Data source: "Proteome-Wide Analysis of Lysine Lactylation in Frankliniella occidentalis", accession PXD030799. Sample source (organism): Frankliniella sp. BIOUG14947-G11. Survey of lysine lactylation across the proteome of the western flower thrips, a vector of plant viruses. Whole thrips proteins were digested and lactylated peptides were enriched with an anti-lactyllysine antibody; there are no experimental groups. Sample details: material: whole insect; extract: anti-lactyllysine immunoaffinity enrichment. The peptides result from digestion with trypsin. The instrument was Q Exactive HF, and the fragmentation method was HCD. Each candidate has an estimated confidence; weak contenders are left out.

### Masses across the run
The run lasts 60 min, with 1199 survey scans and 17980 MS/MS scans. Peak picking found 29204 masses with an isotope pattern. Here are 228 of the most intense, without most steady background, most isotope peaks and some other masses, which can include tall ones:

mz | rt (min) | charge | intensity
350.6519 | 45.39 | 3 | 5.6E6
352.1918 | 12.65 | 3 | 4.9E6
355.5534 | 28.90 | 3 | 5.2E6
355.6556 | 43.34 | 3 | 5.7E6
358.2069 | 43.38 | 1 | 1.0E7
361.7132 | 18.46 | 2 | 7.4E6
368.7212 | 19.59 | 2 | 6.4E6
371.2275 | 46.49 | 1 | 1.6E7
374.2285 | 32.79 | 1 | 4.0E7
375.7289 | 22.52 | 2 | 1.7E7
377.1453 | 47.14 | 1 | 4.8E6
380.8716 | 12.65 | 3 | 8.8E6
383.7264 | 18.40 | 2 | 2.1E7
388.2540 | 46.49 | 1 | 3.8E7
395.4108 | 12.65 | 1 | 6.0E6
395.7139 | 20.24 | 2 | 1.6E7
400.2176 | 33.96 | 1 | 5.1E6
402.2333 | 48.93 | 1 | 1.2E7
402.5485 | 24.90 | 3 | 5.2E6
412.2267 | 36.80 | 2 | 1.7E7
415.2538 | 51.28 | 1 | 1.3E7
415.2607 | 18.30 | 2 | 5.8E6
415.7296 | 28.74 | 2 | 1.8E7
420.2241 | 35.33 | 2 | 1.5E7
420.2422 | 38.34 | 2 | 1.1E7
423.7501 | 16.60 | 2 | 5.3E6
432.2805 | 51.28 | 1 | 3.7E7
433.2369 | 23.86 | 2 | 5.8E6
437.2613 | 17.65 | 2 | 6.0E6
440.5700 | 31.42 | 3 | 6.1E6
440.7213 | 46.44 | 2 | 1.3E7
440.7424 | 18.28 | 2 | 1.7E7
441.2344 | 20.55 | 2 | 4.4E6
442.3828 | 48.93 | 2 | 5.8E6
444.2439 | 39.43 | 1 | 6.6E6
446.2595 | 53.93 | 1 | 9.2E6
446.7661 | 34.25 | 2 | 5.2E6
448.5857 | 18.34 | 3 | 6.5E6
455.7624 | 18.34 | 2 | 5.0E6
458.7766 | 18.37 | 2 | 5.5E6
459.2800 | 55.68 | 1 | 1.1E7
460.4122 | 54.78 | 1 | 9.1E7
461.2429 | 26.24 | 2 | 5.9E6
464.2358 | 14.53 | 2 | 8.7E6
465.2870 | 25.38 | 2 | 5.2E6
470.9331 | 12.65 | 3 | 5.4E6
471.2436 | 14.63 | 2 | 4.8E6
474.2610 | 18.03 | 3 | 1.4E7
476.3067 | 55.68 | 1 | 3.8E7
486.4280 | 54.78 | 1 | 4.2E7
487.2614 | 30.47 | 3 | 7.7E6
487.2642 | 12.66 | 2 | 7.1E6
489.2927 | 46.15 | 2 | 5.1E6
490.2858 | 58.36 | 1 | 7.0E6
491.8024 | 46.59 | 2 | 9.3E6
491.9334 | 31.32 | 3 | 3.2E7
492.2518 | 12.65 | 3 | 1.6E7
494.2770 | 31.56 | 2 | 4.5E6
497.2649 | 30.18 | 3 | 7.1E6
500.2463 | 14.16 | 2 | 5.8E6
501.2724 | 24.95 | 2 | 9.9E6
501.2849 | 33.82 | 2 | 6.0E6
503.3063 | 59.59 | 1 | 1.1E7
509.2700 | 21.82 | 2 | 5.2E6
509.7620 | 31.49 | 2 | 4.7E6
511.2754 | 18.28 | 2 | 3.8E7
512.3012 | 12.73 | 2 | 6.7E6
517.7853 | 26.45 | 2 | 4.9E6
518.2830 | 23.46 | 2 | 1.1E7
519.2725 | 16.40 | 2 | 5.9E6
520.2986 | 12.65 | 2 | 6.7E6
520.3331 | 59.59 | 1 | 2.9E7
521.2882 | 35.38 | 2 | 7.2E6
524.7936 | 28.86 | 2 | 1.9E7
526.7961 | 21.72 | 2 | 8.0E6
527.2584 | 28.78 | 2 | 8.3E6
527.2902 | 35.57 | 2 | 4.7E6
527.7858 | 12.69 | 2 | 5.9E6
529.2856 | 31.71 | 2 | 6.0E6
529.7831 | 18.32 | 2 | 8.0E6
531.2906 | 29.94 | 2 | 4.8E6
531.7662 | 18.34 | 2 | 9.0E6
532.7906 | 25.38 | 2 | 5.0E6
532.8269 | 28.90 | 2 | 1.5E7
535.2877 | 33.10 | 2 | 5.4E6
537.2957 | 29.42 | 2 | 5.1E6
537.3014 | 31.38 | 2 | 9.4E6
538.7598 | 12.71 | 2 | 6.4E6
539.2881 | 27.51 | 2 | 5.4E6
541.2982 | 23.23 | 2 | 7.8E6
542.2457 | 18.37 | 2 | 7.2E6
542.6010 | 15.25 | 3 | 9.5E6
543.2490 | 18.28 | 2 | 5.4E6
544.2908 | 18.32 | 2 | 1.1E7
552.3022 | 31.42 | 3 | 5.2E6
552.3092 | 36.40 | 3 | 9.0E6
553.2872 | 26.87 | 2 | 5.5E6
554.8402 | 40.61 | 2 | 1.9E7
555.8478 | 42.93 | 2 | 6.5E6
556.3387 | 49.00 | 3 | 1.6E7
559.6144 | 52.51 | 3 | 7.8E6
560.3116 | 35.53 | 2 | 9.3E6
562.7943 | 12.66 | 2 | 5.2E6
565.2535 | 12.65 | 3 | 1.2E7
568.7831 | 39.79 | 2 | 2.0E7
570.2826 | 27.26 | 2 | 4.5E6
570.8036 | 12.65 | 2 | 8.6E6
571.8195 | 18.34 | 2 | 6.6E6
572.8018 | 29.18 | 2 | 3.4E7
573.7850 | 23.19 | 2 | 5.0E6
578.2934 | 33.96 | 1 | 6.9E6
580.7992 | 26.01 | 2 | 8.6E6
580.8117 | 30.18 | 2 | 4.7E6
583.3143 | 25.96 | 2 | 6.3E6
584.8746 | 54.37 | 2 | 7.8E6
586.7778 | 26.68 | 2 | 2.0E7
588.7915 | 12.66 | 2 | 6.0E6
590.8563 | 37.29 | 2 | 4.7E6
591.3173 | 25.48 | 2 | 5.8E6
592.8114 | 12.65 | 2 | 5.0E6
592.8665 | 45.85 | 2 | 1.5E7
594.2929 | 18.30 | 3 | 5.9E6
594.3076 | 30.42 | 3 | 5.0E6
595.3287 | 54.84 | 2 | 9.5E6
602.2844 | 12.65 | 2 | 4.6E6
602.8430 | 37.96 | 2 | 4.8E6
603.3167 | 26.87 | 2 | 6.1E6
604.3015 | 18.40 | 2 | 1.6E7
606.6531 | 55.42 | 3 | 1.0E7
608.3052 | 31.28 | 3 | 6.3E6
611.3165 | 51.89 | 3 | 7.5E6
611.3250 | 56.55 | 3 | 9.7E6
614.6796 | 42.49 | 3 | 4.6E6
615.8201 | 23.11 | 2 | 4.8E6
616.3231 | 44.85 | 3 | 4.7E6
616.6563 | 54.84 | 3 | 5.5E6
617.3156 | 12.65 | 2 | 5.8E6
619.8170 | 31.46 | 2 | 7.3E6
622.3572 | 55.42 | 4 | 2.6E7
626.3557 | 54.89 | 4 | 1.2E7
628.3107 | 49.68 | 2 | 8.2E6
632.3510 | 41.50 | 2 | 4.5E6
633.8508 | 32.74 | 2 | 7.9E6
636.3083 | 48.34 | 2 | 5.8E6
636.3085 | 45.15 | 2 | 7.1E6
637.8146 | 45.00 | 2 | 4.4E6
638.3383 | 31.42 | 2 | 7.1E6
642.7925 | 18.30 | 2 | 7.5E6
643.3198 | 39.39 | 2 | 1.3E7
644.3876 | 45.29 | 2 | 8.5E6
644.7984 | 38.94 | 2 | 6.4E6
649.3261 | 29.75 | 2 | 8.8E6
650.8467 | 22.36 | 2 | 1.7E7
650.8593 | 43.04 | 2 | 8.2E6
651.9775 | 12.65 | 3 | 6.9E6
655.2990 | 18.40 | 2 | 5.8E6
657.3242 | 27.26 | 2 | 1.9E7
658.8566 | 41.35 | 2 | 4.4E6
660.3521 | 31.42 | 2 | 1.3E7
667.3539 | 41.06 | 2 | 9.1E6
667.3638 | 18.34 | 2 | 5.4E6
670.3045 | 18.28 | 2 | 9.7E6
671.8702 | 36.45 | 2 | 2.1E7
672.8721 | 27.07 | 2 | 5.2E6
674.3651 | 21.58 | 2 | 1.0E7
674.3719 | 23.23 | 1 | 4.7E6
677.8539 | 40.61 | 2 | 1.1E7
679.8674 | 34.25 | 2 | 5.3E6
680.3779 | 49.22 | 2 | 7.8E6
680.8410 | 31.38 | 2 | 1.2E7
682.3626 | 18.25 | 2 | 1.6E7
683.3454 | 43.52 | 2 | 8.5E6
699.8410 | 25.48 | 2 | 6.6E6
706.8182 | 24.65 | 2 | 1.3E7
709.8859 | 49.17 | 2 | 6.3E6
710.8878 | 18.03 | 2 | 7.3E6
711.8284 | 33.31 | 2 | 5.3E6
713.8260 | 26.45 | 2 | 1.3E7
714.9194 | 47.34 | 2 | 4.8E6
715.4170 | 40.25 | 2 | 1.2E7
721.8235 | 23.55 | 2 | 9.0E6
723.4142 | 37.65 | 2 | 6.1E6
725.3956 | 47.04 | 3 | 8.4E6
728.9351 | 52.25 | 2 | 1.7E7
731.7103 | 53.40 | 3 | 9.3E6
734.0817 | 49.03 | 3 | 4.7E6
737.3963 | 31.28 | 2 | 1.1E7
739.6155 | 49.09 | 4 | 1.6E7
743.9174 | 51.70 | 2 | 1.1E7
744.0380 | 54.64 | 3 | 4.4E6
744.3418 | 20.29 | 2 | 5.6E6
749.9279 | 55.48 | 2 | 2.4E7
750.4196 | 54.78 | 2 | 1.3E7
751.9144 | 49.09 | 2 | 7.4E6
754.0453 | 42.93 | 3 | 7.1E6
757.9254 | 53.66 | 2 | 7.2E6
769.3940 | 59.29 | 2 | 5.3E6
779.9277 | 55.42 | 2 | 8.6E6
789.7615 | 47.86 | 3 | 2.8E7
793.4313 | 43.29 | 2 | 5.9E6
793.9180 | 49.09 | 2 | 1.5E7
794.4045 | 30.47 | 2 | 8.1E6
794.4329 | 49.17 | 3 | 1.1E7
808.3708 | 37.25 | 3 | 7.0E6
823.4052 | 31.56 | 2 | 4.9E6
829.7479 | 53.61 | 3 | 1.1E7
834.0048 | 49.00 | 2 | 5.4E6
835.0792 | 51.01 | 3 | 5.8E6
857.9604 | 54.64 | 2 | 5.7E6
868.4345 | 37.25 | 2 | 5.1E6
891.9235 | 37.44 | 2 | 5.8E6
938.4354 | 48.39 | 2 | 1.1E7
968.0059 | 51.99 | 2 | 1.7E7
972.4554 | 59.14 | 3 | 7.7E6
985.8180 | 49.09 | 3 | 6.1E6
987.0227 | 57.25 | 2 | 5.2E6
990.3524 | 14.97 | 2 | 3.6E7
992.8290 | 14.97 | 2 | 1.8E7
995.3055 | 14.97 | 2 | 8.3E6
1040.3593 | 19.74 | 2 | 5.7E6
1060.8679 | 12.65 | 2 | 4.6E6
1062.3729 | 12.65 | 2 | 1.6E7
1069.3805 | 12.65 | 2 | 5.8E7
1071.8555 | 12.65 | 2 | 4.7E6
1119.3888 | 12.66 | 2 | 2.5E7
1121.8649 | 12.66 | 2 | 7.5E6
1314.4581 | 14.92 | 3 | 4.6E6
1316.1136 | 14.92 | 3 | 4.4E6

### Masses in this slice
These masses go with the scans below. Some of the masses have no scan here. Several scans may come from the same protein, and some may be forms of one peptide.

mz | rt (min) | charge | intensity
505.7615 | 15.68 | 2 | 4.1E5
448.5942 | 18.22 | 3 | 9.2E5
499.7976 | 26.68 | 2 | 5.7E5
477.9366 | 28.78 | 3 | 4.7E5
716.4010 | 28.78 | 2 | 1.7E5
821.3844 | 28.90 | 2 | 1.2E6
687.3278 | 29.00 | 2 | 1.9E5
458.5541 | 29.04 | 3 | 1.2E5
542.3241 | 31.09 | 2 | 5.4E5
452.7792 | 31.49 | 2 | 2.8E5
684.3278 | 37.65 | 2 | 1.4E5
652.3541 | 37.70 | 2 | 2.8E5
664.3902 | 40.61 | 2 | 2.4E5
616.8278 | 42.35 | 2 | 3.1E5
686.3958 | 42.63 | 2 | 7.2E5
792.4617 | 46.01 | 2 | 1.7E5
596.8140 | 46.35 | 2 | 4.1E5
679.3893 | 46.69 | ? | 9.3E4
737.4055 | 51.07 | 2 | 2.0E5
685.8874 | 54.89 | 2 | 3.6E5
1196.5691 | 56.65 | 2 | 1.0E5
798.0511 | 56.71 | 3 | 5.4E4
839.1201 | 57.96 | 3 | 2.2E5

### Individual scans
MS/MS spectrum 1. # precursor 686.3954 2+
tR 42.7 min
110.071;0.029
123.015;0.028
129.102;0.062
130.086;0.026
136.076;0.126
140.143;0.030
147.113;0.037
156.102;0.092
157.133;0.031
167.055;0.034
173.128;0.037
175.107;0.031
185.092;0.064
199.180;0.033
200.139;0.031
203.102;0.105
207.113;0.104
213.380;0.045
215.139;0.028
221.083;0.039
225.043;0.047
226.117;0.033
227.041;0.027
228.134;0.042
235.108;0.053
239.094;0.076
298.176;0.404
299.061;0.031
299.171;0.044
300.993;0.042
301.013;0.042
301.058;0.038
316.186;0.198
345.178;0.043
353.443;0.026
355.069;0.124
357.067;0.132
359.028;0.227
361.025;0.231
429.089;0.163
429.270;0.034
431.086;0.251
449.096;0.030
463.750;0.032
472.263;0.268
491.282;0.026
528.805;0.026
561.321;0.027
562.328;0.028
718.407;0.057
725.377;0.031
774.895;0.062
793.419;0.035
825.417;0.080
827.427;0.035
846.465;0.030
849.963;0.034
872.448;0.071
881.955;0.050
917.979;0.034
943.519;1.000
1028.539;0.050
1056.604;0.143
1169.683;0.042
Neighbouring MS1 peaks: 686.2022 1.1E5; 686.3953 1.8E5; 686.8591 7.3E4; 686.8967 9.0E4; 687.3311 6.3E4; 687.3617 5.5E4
Peptide: TTILPQTEK[+72.0211]LR, highly likely
From: alanine transaminase (LOC113203481, A0A9C6XR38, Frankliniella occidentalis)
Assignments: {"y(5)": 718.41, "y(6)": 846.47, "y(7)": 943.52, "y(7)^2": 472.26, "y(8)": 1056.60, "y(8)^2": 528.81, "y(9)": 1169.68, "b(2)": 203.10, "b(3)": 316.19, "b(4)": 429.27, "y(7)-NH3^2": 463.75, "b(2)-H2O": 185.09, "b(3)-H2O": 298.18, "a(2)": 175.11, "internal-TI": 215.14, "internal-PQ": 226.12}

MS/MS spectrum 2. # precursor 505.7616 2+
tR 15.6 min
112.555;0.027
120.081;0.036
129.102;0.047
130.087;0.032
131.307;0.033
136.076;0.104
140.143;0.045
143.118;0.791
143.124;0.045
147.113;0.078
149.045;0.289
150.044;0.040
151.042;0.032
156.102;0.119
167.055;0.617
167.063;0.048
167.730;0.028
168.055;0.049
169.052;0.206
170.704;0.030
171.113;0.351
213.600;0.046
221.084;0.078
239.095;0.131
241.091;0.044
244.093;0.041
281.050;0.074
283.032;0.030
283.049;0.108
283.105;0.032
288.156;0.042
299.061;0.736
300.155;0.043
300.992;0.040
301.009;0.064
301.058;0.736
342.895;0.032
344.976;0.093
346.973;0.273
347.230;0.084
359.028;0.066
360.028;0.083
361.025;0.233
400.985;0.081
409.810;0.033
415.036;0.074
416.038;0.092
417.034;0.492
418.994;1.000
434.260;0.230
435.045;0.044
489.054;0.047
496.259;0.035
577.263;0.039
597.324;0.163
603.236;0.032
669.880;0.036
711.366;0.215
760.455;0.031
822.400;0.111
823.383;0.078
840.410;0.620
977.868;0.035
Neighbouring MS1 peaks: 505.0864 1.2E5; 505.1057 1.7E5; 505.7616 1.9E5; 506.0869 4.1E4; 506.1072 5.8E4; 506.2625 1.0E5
Peptide: AVENYSK[+72.0211]K, highly likely
From: Pyruvate kinase (LOC113205339, A0A6J1S674, Frankliniella occidentalis)
Assignments: {"y(1)": 147.11, "y(2)": 347.23, "y(3)": 434.26, "y(4)": 597.32, "y(5)": 711.37, "y(6)": 840.41, "b(2)": 171.11, "b(3)": 300.16, "b(5)": 577.26, "y(1)-H2O": 129.10, "y(1)-NH3": 130.09, "y(6)-H2O": 822.40, "y(6)-NH3": 823.38, "a(2)": 143.12, "imm Y": 136.08}

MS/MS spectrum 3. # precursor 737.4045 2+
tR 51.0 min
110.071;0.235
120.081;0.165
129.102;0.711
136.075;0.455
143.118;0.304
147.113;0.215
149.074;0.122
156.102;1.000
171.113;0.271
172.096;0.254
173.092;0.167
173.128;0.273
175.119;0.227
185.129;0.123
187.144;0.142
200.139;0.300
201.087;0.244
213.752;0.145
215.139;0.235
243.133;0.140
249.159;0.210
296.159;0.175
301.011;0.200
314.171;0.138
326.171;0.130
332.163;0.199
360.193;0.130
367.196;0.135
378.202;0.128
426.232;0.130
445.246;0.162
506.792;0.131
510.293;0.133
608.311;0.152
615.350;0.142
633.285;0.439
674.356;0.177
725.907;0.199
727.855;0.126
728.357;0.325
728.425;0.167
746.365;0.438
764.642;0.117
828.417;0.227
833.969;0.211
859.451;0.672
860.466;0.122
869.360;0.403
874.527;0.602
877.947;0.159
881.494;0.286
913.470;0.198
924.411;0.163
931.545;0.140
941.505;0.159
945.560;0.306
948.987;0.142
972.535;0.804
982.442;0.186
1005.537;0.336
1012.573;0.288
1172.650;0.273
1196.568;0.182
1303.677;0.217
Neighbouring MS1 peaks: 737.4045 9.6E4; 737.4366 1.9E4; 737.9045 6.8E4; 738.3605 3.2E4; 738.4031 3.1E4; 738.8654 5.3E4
Peptide: AVMK[+72.0211]LLINEEGGK, highly likely
From: alanine transaminase (LOC113203481, A0A9C6XR38, Frankliniella occidentalis)
Assignments: {"y(1)": 147.11, "y(6)": 633.29, "y(7)": 746.37, "y(8)": 859.45, "y(9)": 972.54, "y(10)": 1172.65, "y(11)": 1303.68, "b(2)": 171.11, "b(5)": 615.35, "y(1)-H2O": 129.10, "y(7)-H2O": 728.36, "a(2)": 143.12, "internal-MK[+72.0211]L": 445.25}

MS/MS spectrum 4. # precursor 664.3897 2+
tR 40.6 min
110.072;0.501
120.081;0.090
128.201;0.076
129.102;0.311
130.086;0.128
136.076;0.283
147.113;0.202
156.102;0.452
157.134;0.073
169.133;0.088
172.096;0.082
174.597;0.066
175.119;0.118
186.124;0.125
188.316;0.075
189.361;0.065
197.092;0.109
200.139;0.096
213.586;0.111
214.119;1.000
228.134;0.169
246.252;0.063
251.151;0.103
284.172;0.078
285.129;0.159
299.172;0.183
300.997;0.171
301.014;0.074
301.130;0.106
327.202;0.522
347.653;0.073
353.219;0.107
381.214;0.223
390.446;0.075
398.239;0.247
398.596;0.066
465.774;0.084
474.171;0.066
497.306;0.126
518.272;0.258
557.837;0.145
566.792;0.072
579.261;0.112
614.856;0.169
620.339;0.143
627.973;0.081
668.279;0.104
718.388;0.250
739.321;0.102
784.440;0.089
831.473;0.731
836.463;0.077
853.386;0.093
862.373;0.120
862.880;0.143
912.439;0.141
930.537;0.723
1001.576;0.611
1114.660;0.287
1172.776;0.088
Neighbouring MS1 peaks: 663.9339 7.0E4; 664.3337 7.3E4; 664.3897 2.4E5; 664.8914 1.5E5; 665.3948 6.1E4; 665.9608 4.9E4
Peptide: VNLAVIK[+72.0211]HYAK, highly likely
From: N-acetylneuraminate lyase (LOC113213536, A0A6J1T4B7, Frankliniella occidentalis)
Assignments: {"y(1)": 147.11, "y(3)": 381.21, "y(4)": 518.27, "y(5)": 718.39, "y(6)": 831.47, "y(7)": 930.54, "y(7)^2": 465.77, "y(8)": 1001.58, "y(9)": 1114.66, "y(9)^2": 557.84, "y(10)^2": 614.86, "b(2)": 214.12, "b(3)": 327.20, "b(4)": 398.24, "b(5)": 497.31, "y(1)-H2O": 129.10, "y(1)-NH3": 130.09, "y(2)-H2O": 200.14, "b(2)-NH3": 197.09, "a(2)": 186.12, "internal-NL": 228.13, "internal-NLA": 299.17, "internal-HY": 301.13, "imm H": 110.07, "imm Y": 136.08}

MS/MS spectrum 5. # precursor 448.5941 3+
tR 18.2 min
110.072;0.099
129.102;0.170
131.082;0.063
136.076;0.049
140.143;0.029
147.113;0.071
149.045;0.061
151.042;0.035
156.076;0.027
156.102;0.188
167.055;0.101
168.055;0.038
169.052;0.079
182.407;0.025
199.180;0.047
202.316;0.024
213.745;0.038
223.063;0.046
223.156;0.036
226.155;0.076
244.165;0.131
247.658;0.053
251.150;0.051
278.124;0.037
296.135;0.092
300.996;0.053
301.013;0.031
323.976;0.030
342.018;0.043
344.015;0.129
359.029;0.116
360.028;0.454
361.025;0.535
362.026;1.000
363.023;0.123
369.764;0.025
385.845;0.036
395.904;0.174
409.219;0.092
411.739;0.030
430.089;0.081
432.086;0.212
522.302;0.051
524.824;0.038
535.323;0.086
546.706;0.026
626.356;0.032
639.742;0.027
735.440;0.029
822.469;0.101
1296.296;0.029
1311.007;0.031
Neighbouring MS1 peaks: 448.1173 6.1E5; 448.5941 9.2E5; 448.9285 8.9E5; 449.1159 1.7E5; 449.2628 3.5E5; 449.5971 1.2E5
Peptide: SAHLISK[+72.0211]YKPK, highly likely
From: Pyruvate kinase (LOC113205339, A0A6J1S674, Frankliniella occidentalis)
Assignments: {"y(1)": 147.11, "y(2)": 244.17, "y(4)": 535.32, "y(5)": 735.44, "y(6)": 822.47, "y(6)^2": 411.74, "y(8)^2": 524.82, "y(9)^3": 395.90, "b(3)": 296.14, "b(4)": 409.22, "b(5)": 522.30, "y(1)-H2O": 129.10, "y(2)-H2O": 226.16, "b(3)-H2O": 278.12, "a(2)": 131.08, "imm H": 110.07, "imm Y": 136.08}

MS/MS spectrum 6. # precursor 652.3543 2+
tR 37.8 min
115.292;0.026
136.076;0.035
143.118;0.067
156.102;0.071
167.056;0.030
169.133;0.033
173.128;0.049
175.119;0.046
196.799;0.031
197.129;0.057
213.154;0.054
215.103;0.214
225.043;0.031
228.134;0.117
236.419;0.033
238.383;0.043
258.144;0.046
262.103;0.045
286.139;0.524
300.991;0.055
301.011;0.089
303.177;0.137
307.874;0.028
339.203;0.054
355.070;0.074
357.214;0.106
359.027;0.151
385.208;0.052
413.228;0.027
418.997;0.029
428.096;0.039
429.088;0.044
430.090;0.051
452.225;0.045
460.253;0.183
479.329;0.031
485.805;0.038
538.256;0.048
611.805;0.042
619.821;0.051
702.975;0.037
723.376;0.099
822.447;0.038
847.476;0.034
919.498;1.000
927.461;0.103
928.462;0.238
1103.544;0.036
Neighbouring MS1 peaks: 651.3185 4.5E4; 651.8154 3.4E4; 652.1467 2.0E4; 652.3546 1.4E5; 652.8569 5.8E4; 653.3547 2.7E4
Peptide: VDAVPVAK[+72.0211]YGGR, highly likely
From: Isocitrate dehydrogenase [NAD] subunit gamma, mitochondrial isoform X1 (LOC113214657, A0A6J1TAN5, Frankliniella occidentalis)
Assignments: {"y(1)": 175.12, "y(4)": 452.23, "y(6)": 723.38, "y(7)": 822.45, "y(8)": 919.50, "y(8)^2": 460.25, "b(2)": 215.10, "b(3)": 286.14, "b(4)": 385.21, "a(3)": 258.14, "a(4)": 357.21, "internal-VP-CO": 169.13, "internal-VP": 197.13, "imm Y": 136.08}

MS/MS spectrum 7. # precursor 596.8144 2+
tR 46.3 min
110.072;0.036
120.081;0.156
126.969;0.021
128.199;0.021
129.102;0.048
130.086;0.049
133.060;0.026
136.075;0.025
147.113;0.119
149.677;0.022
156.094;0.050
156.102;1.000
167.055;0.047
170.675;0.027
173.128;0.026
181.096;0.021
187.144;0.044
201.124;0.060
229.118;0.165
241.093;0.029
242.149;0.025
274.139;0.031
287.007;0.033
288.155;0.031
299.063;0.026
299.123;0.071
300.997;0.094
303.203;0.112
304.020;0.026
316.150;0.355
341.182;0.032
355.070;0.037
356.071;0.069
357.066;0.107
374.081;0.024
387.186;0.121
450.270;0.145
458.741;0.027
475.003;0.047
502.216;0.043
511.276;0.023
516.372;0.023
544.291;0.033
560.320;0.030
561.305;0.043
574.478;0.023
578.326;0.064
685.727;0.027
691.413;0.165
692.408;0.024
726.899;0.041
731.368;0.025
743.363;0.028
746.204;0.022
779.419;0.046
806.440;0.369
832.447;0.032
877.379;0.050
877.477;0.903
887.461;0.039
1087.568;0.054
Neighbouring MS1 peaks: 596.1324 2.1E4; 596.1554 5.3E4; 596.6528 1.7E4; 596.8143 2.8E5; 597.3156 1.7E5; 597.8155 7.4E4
Peptide: DK[+72.0211]ADLQFGVK, highly likely
From: Pyruvate kinase (LOC113205339, A0A6J1S674, Frankliniella occidentalis)
Assignments: {"y(1)": 147.11, "y(3)": 303.20, "y(4)": 450.27, "y(5)": 578.33, "y(6)": 691.41, "y(7)": 806.44, "y(8)": 877.48, "b(2)": 316.15, "b(3)": 387.19, "b(4)": 502.22, "b(6)": 743.36, "y(1)-H2O": 129.10, "y(1)-NH3": 130.09, "y(5)-NH3": 561.31, "b(2)-NH3": 299.12, "a(2)": 288.16, "internal-DL-CO": 201.12, "internal-DL": 229.12, "internal-LQ": 242.15, "imm F": 120.08}

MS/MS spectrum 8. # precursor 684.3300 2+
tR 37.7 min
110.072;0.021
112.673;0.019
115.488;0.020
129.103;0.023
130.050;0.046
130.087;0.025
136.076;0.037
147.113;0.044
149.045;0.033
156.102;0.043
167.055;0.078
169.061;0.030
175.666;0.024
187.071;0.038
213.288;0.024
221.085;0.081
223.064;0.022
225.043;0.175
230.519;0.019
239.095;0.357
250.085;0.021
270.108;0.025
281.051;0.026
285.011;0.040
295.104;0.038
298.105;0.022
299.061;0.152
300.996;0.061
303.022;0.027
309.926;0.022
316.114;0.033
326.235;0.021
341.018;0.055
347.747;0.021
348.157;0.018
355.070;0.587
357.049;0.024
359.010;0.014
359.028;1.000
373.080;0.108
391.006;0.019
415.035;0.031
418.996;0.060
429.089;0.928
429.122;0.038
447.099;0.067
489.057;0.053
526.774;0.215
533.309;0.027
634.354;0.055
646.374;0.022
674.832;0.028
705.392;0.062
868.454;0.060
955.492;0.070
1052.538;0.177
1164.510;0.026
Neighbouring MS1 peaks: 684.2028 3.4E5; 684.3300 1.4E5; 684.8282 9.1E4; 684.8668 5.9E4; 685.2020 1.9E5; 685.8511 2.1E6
Peptide: EGEPSYATWK[+72.0211]K, highly likely
From: alanine transaminase (LOC113203481, A0A9C6XR38, Frankliniella occidentalis)
Assignments: {"y(1)": 147.11, "y(3)": 533.31, "y(4)": 634.35, "y(5)": 705.39, "y(6)": 868.45, "y(7)": 955.49, "y(8)": 1052.54, "y(8)^2": 526.77, "b(2)": 187.07, "b(3)": 316.11, "y(1)-H2O": 129.10, "y(1)-NH3": 130.09, "b(2)-H2O": 169.06, "b(3)-H2O": 298.11, "imm Y": 136.08}

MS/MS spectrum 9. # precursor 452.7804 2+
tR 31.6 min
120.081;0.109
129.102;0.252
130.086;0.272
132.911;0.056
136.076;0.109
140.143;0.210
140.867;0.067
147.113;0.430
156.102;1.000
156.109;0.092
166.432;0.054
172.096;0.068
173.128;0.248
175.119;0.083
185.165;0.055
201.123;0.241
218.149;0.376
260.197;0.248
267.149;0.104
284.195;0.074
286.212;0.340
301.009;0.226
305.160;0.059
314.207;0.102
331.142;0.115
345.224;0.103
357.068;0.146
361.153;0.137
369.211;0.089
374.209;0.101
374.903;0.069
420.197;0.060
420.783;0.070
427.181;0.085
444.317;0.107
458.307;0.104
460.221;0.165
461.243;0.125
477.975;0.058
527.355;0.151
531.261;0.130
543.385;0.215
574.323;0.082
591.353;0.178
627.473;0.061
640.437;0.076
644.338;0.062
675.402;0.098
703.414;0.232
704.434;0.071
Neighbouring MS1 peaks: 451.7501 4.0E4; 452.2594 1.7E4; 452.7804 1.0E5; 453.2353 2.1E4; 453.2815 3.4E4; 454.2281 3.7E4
Peptide: K[+72.0211]IM[+15.9949]IIAK, highly likely
From: Pyruvate kinase (LOC113205339, A0A6J1S674, Frankliniella occidentalis)
Assignments: {"y(1)": 147.11, "y(2)": 218.15, "y(4)": 444.32, "y(5)": 591.35, "y(6)": 704.43, "b(2)": 314.21, "b(3)": 461.24, "b(4)": 574.32, "y(1)-H2O": 129.10, "y(1)-NH3": 130.09, "y(2)-NH3": 201.12, "y(5)-CH4SO": 527.36, "y(6)-CH4SO": 640.44, "a(1)": 173.13, "a(2)": 286.21, "p-CH4SO^2": 420.78, "internal-IM[+15.9949]I": 374.21}

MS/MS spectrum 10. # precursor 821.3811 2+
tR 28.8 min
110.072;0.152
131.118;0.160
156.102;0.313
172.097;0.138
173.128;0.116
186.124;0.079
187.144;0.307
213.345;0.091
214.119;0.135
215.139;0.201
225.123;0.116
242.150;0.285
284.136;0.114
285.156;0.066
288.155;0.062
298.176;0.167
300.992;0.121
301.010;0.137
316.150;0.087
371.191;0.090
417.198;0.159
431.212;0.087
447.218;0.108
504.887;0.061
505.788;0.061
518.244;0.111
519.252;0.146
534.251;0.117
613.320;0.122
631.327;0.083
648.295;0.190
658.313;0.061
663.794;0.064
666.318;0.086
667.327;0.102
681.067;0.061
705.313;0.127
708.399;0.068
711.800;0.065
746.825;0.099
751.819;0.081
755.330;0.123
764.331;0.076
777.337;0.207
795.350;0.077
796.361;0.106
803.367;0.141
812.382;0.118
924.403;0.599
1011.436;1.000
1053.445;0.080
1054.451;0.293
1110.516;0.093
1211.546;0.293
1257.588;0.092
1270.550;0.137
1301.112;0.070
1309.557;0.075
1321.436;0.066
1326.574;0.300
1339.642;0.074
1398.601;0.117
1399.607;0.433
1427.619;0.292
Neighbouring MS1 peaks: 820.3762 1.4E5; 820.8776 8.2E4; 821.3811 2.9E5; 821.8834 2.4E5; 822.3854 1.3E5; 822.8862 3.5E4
Peptide: LTTDK[+72.0211]SFENSGNEK, highly likely
From: Pyruvate kinase (LOC113205339, A0A6J1S674, Frankliniella occidentalis)
Assignments: {"y(4)": 447.22, "y(5)": 534.25, "y(6)": 648.30, "y(7)": 777.34, "y(8)": 924.40, "y(9)": 1011.44, "y(10)": 1211.55, "y(11)": 1326.57, "y(11)^2": 663.79, "y(12)": 1427.62, "b(2)": 215.14, "b(4)": 431.21, "b(5)": 631.33, "y(11)-NH3": 1309.56, "y(12)-H2O^2": 705.31, "b(3)-H2O": 298.18, "b(5)-H2O": 613.32, "a(2)": 187.14, "p-H2O^2": 812.38, "internal-K[+72.0211]S": 288.16, "internal-DK[+72.0211]": 316.15, "internal-TDK[+72.0211]": 417.20, "internal-TTDK[+72.0211]": 518.24}

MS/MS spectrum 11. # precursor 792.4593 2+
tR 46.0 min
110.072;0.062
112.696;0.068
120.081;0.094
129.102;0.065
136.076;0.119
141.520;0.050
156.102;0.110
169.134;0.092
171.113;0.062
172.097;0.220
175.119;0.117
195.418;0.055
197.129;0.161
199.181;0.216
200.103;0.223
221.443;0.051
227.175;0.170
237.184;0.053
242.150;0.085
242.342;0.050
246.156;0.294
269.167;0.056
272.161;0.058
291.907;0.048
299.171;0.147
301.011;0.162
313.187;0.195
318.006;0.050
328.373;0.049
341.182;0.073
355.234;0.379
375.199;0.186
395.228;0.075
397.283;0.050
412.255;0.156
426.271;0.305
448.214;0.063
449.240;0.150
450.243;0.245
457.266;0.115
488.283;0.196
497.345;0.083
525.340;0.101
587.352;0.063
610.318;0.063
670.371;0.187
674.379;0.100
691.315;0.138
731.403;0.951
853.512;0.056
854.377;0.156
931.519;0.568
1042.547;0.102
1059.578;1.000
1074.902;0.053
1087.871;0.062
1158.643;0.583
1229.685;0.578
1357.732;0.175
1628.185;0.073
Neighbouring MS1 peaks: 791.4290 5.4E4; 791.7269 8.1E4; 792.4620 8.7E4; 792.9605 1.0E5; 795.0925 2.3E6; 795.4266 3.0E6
Peptide: ILQAVQK[+72.0211]GSVLEAR, highly likely
From: N-acetylneuraminate lyase (LOC113213536, A0A6J1T4B7, Frankliniella occidentalis)
Assignments: {"y(1)": 175.12, "y(2)": 246.16, "y(3)": 375.20, "y(4)": 488.28, "y(5)": 587.35, "y(6)": 674.38, "y(7)": 731.40, "y(8)": 931.52, "y(9)": 1059.58, "y(10)": 1158.64, "y(11)": 1229.69, "y(12)": 1357.73, "b(2)": 227.18, "b(3)": 355.23, "b(4)": 426.27, "b(5)": 525.34, "b(7)": 853.51, "y(9)-NH3": 1042.55, "y(12)-H2O^2": 670.37, "a(2)": 199.18, "a(5)": 497.35, "internal-AV": 171.11, "internal-QA": 200.10, "internal-LQ": 242.15, "internal-QAV": 299.17, "internal-LQA": 313.19, "internal-LQAV": 412.26}

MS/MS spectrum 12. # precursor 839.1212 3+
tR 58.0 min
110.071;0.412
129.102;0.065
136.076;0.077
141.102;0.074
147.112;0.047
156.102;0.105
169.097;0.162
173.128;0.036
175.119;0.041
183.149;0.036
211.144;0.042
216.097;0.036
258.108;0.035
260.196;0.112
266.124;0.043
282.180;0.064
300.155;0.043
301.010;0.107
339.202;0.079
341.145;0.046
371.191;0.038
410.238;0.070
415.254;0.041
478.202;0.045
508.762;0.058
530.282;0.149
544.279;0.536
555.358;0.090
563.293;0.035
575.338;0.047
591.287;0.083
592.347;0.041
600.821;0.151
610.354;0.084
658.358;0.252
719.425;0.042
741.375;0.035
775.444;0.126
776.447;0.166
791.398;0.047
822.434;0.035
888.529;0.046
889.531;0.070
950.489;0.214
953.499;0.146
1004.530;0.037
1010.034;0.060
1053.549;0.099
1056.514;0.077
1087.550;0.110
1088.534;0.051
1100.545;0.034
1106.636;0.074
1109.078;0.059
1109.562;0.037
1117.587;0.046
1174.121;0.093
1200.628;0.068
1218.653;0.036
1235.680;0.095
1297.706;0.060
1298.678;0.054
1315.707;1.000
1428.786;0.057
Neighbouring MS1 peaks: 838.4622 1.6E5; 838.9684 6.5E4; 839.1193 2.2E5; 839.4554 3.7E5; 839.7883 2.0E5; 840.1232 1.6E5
Peptide: APLQSLPDQHIPTLNK[+72.0211]DLSDLK, more likely than not
From: N-acetylneuraminate lyase (LOC113213536, A0A6J1T4B7, Frankliniella occidentalis), if the peptide is right
Assignments: {"y(1)": 147.11, "y(2)": 260.20, "y(5)": 575.34, "y(8)": 1004.53, "y(10)": 1218.65, "y(11)": 1315.71, "y(11)^2": 658.36, "y(12)": 1428.79, "y(16)^2": 953.50, "y(17)^2": 1010.03, "y(18)^2": 1053.55, "y(19)^2": 1117.59, "y(20)^2": 1174.12, "b(2)": 169.10, "b(3)": 282.18, "b(4)": 410.24, "b(6)": 610.35, "b(8)": 822.43, "b(9)": 950.49, "b(10)": 1087.55, "b(10)^2": 544.28, "b(11)": 1200.63, "b(11)^2": 600.82, "y(1)-H2O": 129.10, "y(11)-NH3": 1298.68, "y(19)-NH3^2": 1109.08, "b(6)-H2O": 592.35, "a(2)": 141.10, "internal-PL-CO": 183.15, "internal-PL": 211.14, "internal-QS": 216.10, "internal-QH": 266.12, "internal-PLQ": 339.20, "internal-PDQ": 341.15, "internal-PDQH": 478.20, "internal-PDQHI": 591.29, "internal-PTLNK[+72.0211]D": 741.38, "imm H": 110.07}

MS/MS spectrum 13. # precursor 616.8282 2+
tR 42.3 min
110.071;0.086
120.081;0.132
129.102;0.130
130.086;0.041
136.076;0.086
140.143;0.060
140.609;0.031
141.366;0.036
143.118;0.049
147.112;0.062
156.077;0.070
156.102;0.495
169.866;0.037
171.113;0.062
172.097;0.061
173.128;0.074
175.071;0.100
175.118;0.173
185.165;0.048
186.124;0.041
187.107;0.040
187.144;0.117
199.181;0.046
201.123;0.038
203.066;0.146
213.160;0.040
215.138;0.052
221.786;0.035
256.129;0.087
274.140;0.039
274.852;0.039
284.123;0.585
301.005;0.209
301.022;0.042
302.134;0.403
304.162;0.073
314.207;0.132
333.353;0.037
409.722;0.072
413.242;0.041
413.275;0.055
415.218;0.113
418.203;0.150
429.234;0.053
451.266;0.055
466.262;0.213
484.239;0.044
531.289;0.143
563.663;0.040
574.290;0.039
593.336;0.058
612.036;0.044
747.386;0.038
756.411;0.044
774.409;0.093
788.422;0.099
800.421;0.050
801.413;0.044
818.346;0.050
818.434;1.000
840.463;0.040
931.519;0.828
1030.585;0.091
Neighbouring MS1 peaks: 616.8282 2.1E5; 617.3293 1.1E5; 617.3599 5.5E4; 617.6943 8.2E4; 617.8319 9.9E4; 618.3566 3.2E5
Peptide: DSVLK[+72.0211]SLNER, highly likely
From: alanine transaminase (LOC113203481, A0A9C6XR38, Frankliniella occidentalis)
Assignments: {"y(1)": 175.12, "y(2)": 304.16, "y(3)": 418.20, "y(4)": 531.29, "y(6)": 818.43, "y(6)^2": 409.72, "y(7)": 931.52, "y(7)^2": 466.26, "y(8)": 1030.59, "b(2)": 203.07, "b(3)": 302.13, "b(4)": 415.22, "y(6)-H2O": 800.42, "y(6)-NH3": 801.41, "b(3)-H2O": 284.12, "a(2)": 175.07, "a(3)": 274.14, "internal-SL-CO": 173.13, "internal-VL-CO": 185.17, "internal-SV": 187.11, "internal-SL": 201.12, "internal-VL": 213.16, "internal-LK[+72.0211]": 314.21, "internal-VLK[+72.0211]": 413.28}

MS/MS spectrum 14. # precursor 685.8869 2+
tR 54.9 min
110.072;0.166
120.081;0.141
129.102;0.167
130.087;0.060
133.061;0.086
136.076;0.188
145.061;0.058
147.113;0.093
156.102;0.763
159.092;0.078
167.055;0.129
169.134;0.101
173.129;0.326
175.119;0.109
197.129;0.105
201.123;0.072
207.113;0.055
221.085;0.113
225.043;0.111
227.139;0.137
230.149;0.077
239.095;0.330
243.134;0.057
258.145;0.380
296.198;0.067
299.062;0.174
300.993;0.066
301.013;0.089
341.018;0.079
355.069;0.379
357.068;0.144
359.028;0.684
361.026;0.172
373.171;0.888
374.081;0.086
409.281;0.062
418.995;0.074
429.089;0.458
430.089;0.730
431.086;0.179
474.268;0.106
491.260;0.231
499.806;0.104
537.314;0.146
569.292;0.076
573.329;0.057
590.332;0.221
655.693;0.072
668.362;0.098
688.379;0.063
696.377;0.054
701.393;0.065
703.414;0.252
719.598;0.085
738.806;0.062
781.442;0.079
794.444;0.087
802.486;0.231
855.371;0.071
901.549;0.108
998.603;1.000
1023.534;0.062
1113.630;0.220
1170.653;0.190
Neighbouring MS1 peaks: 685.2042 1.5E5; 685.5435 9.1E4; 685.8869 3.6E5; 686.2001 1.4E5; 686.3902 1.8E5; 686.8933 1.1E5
Peptide: K[+72.0211]GDPVVIVTGWK, highly likely
From: Pyruvate kinase (LOC113205339, A0A6J1S674, Frankliniella occidentalis)
Assignments: {"y(1)": 147.11, "y(4)": 491.26, "y(5)": 590.33, "y(6)": 703.41, "y(7)": 802.49, "y(8)": 901.55, "y(9)": 998.60, "y(9)^2": 499.81, "y(10)": 1113.63, "y(11)": 1170.65, "b(2)": 258.15, "b(3)": 373.17, "b(5)": 569.29, "b(6)": 668.36, "b(7)": 781.44, "y(1)-H2O": 129.10, "y(1)-NH3": 130.09, "a(1)": 173.13, "a(2)": 230.15, "internal-PVV": 296.20, "internal-PVVI": 409.28, "imm W": 159.09}

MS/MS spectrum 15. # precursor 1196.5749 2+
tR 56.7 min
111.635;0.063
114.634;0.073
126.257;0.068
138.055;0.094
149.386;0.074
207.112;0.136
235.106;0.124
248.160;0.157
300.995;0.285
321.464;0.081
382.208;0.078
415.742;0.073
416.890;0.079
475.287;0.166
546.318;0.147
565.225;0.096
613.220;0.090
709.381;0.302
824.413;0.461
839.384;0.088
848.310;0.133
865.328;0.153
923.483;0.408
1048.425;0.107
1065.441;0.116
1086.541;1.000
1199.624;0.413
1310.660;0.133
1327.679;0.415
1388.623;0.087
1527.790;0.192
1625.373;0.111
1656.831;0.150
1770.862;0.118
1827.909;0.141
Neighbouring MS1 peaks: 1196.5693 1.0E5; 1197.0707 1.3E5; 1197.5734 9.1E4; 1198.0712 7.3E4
Peptide: SFENSGNEK[+72.0211]QIYVDYANITK, highly likely
From: Pyruvate kinase (LOC113205339, A0A6J1S674, Frankliniella occidentalis)
Assignments: {"y(2)": 248.16, "y(4)": 475.29, "y(5)": 546.32, "y(6)": 709.38, "y(7)": 824.41, "y(8)": 923.48, "y(9)": 1086.54, "y(10)": 1199.62, "y(11)": 1327.68, "y(12)": 1527.79, "y(13)": 1656.83, "y(14)": 1770.86, "y(15)": 1827.91, "b(2)": 235.11, "b(5)": 565.23, "b(8)": 865.33, "b(9)": 1065.44, "y(11)-NH3": 1310.66, "b(8)-NH3": 848.31, "b(9)-NH3": 1048.43, "a(2)": 207.11}

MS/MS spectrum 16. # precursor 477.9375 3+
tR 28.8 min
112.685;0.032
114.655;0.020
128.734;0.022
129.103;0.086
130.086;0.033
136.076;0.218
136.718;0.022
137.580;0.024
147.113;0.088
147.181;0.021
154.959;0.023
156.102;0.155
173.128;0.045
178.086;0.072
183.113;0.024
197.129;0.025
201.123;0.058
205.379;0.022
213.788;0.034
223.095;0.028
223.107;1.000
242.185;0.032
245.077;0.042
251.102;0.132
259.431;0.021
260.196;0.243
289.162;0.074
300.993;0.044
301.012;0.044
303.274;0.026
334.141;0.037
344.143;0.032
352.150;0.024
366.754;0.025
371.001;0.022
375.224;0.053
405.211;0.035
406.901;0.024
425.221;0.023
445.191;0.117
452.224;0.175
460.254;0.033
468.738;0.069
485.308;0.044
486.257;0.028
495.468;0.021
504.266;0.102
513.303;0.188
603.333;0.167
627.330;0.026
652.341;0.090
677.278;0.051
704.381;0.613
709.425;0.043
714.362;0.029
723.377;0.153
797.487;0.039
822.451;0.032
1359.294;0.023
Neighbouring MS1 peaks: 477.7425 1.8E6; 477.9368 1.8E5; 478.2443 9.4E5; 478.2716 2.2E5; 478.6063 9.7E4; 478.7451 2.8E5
Relative to scan 6, the neutral mass is about 128.10 Da heavier. The peaks in common include that scan's y(4), y(6), y(7) and y(8)^2. Moved by the same mass: that scan's b(4) to 513.30 (b(5) here).
Peptide: KVDAVPVAK[+72.0211]YGGR, highly likely
From: Isocitrate dehydrogenase [NAD] subunit gamma, mitochondrial isoform X1 (LOC113214657, A0A6J1TAN5, Frankliniella occidentalis)
Assignments: {"y(3)": 289.16, "y(4)": 452.22, "y(5)": 652.34, "y(6)": 723.38, "y(7)": 822.45, "y(8)^2": 460.25, "b(5)": 513.30, "b(7)": 709.43, "a(5)": 485.31, "imm Y": 136.08}

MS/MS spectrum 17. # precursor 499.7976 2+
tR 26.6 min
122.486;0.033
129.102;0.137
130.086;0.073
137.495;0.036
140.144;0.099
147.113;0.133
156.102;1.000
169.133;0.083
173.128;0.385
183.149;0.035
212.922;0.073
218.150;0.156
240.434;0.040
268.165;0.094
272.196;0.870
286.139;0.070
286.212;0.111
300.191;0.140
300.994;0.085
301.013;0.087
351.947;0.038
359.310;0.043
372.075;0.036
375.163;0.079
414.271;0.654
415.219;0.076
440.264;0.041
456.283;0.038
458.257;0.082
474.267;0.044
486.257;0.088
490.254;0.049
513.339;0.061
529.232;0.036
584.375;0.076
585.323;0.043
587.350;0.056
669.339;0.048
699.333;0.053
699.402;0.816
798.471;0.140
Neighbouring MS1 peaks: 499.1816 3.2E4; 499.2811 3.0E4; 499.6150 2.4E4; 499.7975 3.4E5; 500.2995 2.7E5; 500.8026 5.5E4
Peptide: K[+72.0211]VDAVPVAK, highly likely
From: Isocitrate dehydrogenase [NAD] subunit gamma, mitochondrial isoform X1 (LOC113214657, A0A6J1TAN5, Frankliniella occidentalis)
Assignments: {"y(1)": 147.11, "y(2)": 218.15, "y(4)": 414.27, "y(5)": 513.34, "y(6)": 584.38, "y(7)": 699.40, "y(8)": 798.47, "b(2)": 300.19, "b(3)": 415.22, "b(4)": 486.26, "b(5)": 585.32, "y(1)-H2O": 129.10, "y(1)-NH3": 130.09, "a(1)": 173.13, "a(2)": 272.20, "internal-AVP": 268.17, "internal-VDA": 286.14}

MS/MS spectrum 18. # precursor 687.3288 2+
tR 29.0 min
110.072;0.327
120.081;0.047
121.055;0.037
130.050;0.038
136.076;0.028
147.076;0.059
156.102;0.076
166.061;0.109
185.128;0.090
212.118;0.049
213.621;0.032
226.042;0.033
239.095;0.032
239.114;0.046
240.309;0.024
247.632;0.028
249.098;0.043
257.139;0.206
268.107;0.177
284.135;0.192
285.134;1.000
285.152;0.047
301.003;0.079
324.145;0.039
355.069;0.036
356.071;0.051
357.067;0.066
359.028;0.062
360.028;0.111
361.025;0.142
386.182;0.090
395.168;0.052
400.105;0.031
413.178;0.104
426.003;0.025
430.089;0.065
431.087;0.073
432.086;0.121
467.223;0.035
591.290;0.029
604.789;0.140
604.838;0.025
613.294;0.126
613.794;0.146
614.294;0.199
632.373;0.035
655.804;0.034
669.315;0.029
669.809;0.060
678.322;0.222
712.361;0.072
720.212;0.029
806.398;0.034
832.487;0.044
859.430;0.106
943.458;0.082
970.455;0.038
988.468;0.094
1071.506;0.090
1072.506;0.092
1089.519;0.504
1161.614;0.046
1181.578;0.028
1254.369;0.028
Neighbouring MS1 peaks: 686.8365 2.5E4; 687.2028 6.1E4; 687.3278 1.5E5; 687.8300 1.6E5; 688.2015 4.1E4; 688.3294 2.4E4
Peptide: FHTEFVK[+72.0211]EHQ, highly likely
From: alanine transaminase (LOC113203481, A0A9C6XR38, Frankliniella occidentalis)
Assignments: {"y(1)": 147.08, "y(2)": 284.14, "y(3)": 413.18, "y(4)": 613.29, "y(5)": 712.36, "y(6)": 859.43, "y(7)": 988.47, "y(8)": 1089.52, "y(9)^2": 613.79, "b(2)": 285.13, "b(3)": 386.18, "b(9)^2": 614.29, "y(1)-NH3": 130.05, "y(3)-H2O": 395.17, "y(7)-H2O": 970.46, "y(8)-H2O": 1071.51, "y(9)-H2O^2": 604.79, "b(7)-H2O": 943.46, "b(8)-H2O": 1072.51, "a(2)": 257.14, "p-H2O^2": 678.32, "internal-HT": 239.11, "internal-K[+72.0211]EH": 467.22, "imm H": 110.07, "imm F": 120.08}

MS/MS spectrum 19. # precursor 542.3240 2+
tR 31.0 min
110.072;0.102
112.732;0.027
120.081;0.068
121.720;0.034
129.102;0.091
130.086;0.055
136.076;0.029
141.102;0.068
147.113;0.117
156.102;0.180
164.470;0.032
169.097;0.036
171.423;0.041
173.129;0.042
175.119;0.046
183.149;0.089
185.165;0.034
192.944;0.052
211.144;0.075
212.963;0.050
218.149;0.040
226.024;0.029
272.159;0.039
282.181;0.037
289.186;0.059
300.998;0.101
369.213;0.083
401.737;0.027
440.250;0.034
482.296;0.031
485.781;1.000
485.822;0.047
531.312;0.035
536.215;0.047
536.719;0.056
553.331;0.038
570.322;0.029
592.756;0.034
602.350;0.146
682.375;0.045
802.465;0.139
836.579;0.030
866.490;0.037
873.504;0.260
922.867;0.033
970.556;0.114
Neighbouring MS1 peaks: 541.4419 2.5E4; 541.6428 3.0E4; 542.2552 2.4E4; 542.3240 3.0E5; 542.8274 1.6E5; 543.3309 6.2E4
Peptide: LPAK[+72.0211]AIEAAK, highly likely
From: alanine transaminase (LOC113203481, A0A9C6XR38, Frankliniella occidentalis)
Assignments: {"y(1)": 147.11, "y(2)": 218.15, "y(3)": 289.19, "y(5)": 531.31, "y(6)": 602.35, "y(7)": 802.47, "y(7)^2": 401.74, "y(8)": 873.50, "y(9)": 970.56, "y(9)^2": 485.78, "b(2)": 211.14, "b(3)": 282.18, "b(4)": 482.30, "b(5)": 553.33, "b(8)": 866.49, "y(1)-H2O": 129.10, "y(1)-NH3": 130.09, "y(3)-NH3": 272.16, "a(2)": 183.15, "internal-PA-CO": 141.10, "internal-PA": 169.10, "internal-PAK[+72.0211]": 369.21, "internal-PAK[+72.0211]A": 440.25, "internal-PAK[+72.0211]AIE": 682.38}

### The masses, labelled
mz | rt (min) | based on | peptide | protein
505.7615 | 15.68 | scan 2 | AVENYSK[+72.0211]K | Pyruvate kinase (A0A6J1S674)
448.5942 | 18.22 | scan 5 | SAHLISK[+72.0211]YKPK | Pyruvate kinase (A0A6J1S674)
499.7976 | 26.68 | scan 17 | K[+72.0211]VDAVPVAK | Isocitrate dehydrogenase [NAD] subunit gamma, mitochondrial isoform X1 (A0A6J1TAN5)
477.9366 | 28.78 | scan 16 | KVDAVPVAK[+72.0211]YGGR | Isocitrate dehydrogenase [NAD] subunit gamma, mitochondrial isoform X1 (A0A6J1TAN5)
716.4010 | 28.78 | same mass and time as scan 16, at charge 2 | KVDAVPVAK[+72.0211]YGGR | Isocitrate dehydrogenase [NAD] subunit gamma, mitochondrial isoform X1 (A0A6J1TAN5)
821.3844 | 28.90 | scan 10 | LTTDK[+72.0211]SFENSGNEK | Pyruvate kinase (A0A6J1S674)
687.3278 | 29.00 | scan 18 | FHTEFVK[+72.0211]EHQ | alanine transaminase (A0A9C6XR38)
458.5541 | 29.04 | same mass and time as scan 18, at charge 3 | FHTEFVK[+72.0211]EHQ | alanine transaminase (A0A9C6XR38)
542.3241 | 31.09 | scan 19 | LPAK[+72.0211]AIEAAK | alanine transaminase (A0A9C6XR38)
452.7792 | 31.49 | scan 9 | K[+72.0211]IM[+15.9949]IIAK | Pyruvate kinase (A0A6J1S674)
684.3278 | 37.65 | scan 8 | EGEPSYATWK[+72.0211]K | alanine transaminase (A0A9C6XR38)
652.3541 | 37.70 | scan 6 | VDAVPVAK[+72.0211]YGGR | Isocitrate dehydrogenase [NAD] subunit gamma, mitochondrial isoform X1 (A0A6J1TAN5)
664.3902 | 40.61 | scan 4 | VNLAVIK[+72.0211]HYAK | N-acetylneuraminate lyase (A0A6J1T4B7)
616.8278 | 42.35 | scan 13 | DSVLK[+72.0211]SLNER | alanine transaminase (A0A9C6XR38)
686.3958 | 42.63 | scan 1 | TTILPQTEK[+72.0211]LR | alanine transaminase (A0A9C6XR38)
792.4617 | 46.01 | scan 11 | ILQAVQK[+72.0211]GSVLEAR | N-acetylneuraminate lyase (A0A6J1T4B7)
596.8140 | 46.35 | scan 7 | DK[+72.0211]ADLQFGVK | Pyruvate kinase (A0A6J1S674)
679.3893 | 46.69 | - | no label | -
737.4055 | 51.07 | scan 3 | AVMK[+72.0211]LLINEEGGK | alanine transaminase (A0A9C6XR38)
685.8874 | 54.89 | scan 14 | K[+72.0211]GDPVVIVTGWK | Pyruvate kinase (A0A6J1S674)
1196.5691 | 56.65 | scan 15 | SFENSGNEK[+72.0211]QIYVDYANITK | Pyruvate kinase (A0A6J1S674)
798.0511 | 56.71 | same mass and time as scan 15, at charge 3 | SFENSGNEK[+72.0211]QIYVDYANITK | Pyruvate kinase (A0A6J1S674)
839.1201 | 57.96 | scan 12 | APLQSLPDQHIPTLNK[+72.0211]DLSDLK (uncertain) | N-acetylneuraminate lyase (A0A6J1T4B7), if the peptide is right

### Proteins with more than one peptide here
- Scans 1, 3, 8, 13, 18 and 19: 6 peptides of alanine transaminase (LOC113203481, A0A9C6XR38, Frankliniella occidentalis). These scans cover residues 93-105, 293-303, 306-315, 346-355, 394-404 and 413-422 of its 422 residues.
- Scans 2, 5, 7, 9, 10, 14 and 15: 7 peptides of Pyruvate kinase (LOC113205339, A0A6J1S674, Frankliniella occidentalis). These scans cover residues 136-143, 184-208, 267-276, 306-312, 479-489 and 547-558 of its 573 residues.
- Scans 4 and 11: 2 peptides of N-acetylneuraminate lyase (LOC113213536, A0A6J1T4B7, Frankliniella occidentalis). These scans cover residues 23-33 and 226-239 of its 302 residues. Scan 12 may belong here too.
- Scans 6, 16 and 17: 3 peptides of Isocitrate dehydrogenase [NAD] subunit gamma, mitochondrial isoform X1 (LOC113214657, A0A6J1TAN5, Frankliniella occidentalis). These scans cover residues 44-56 of its 403 residues.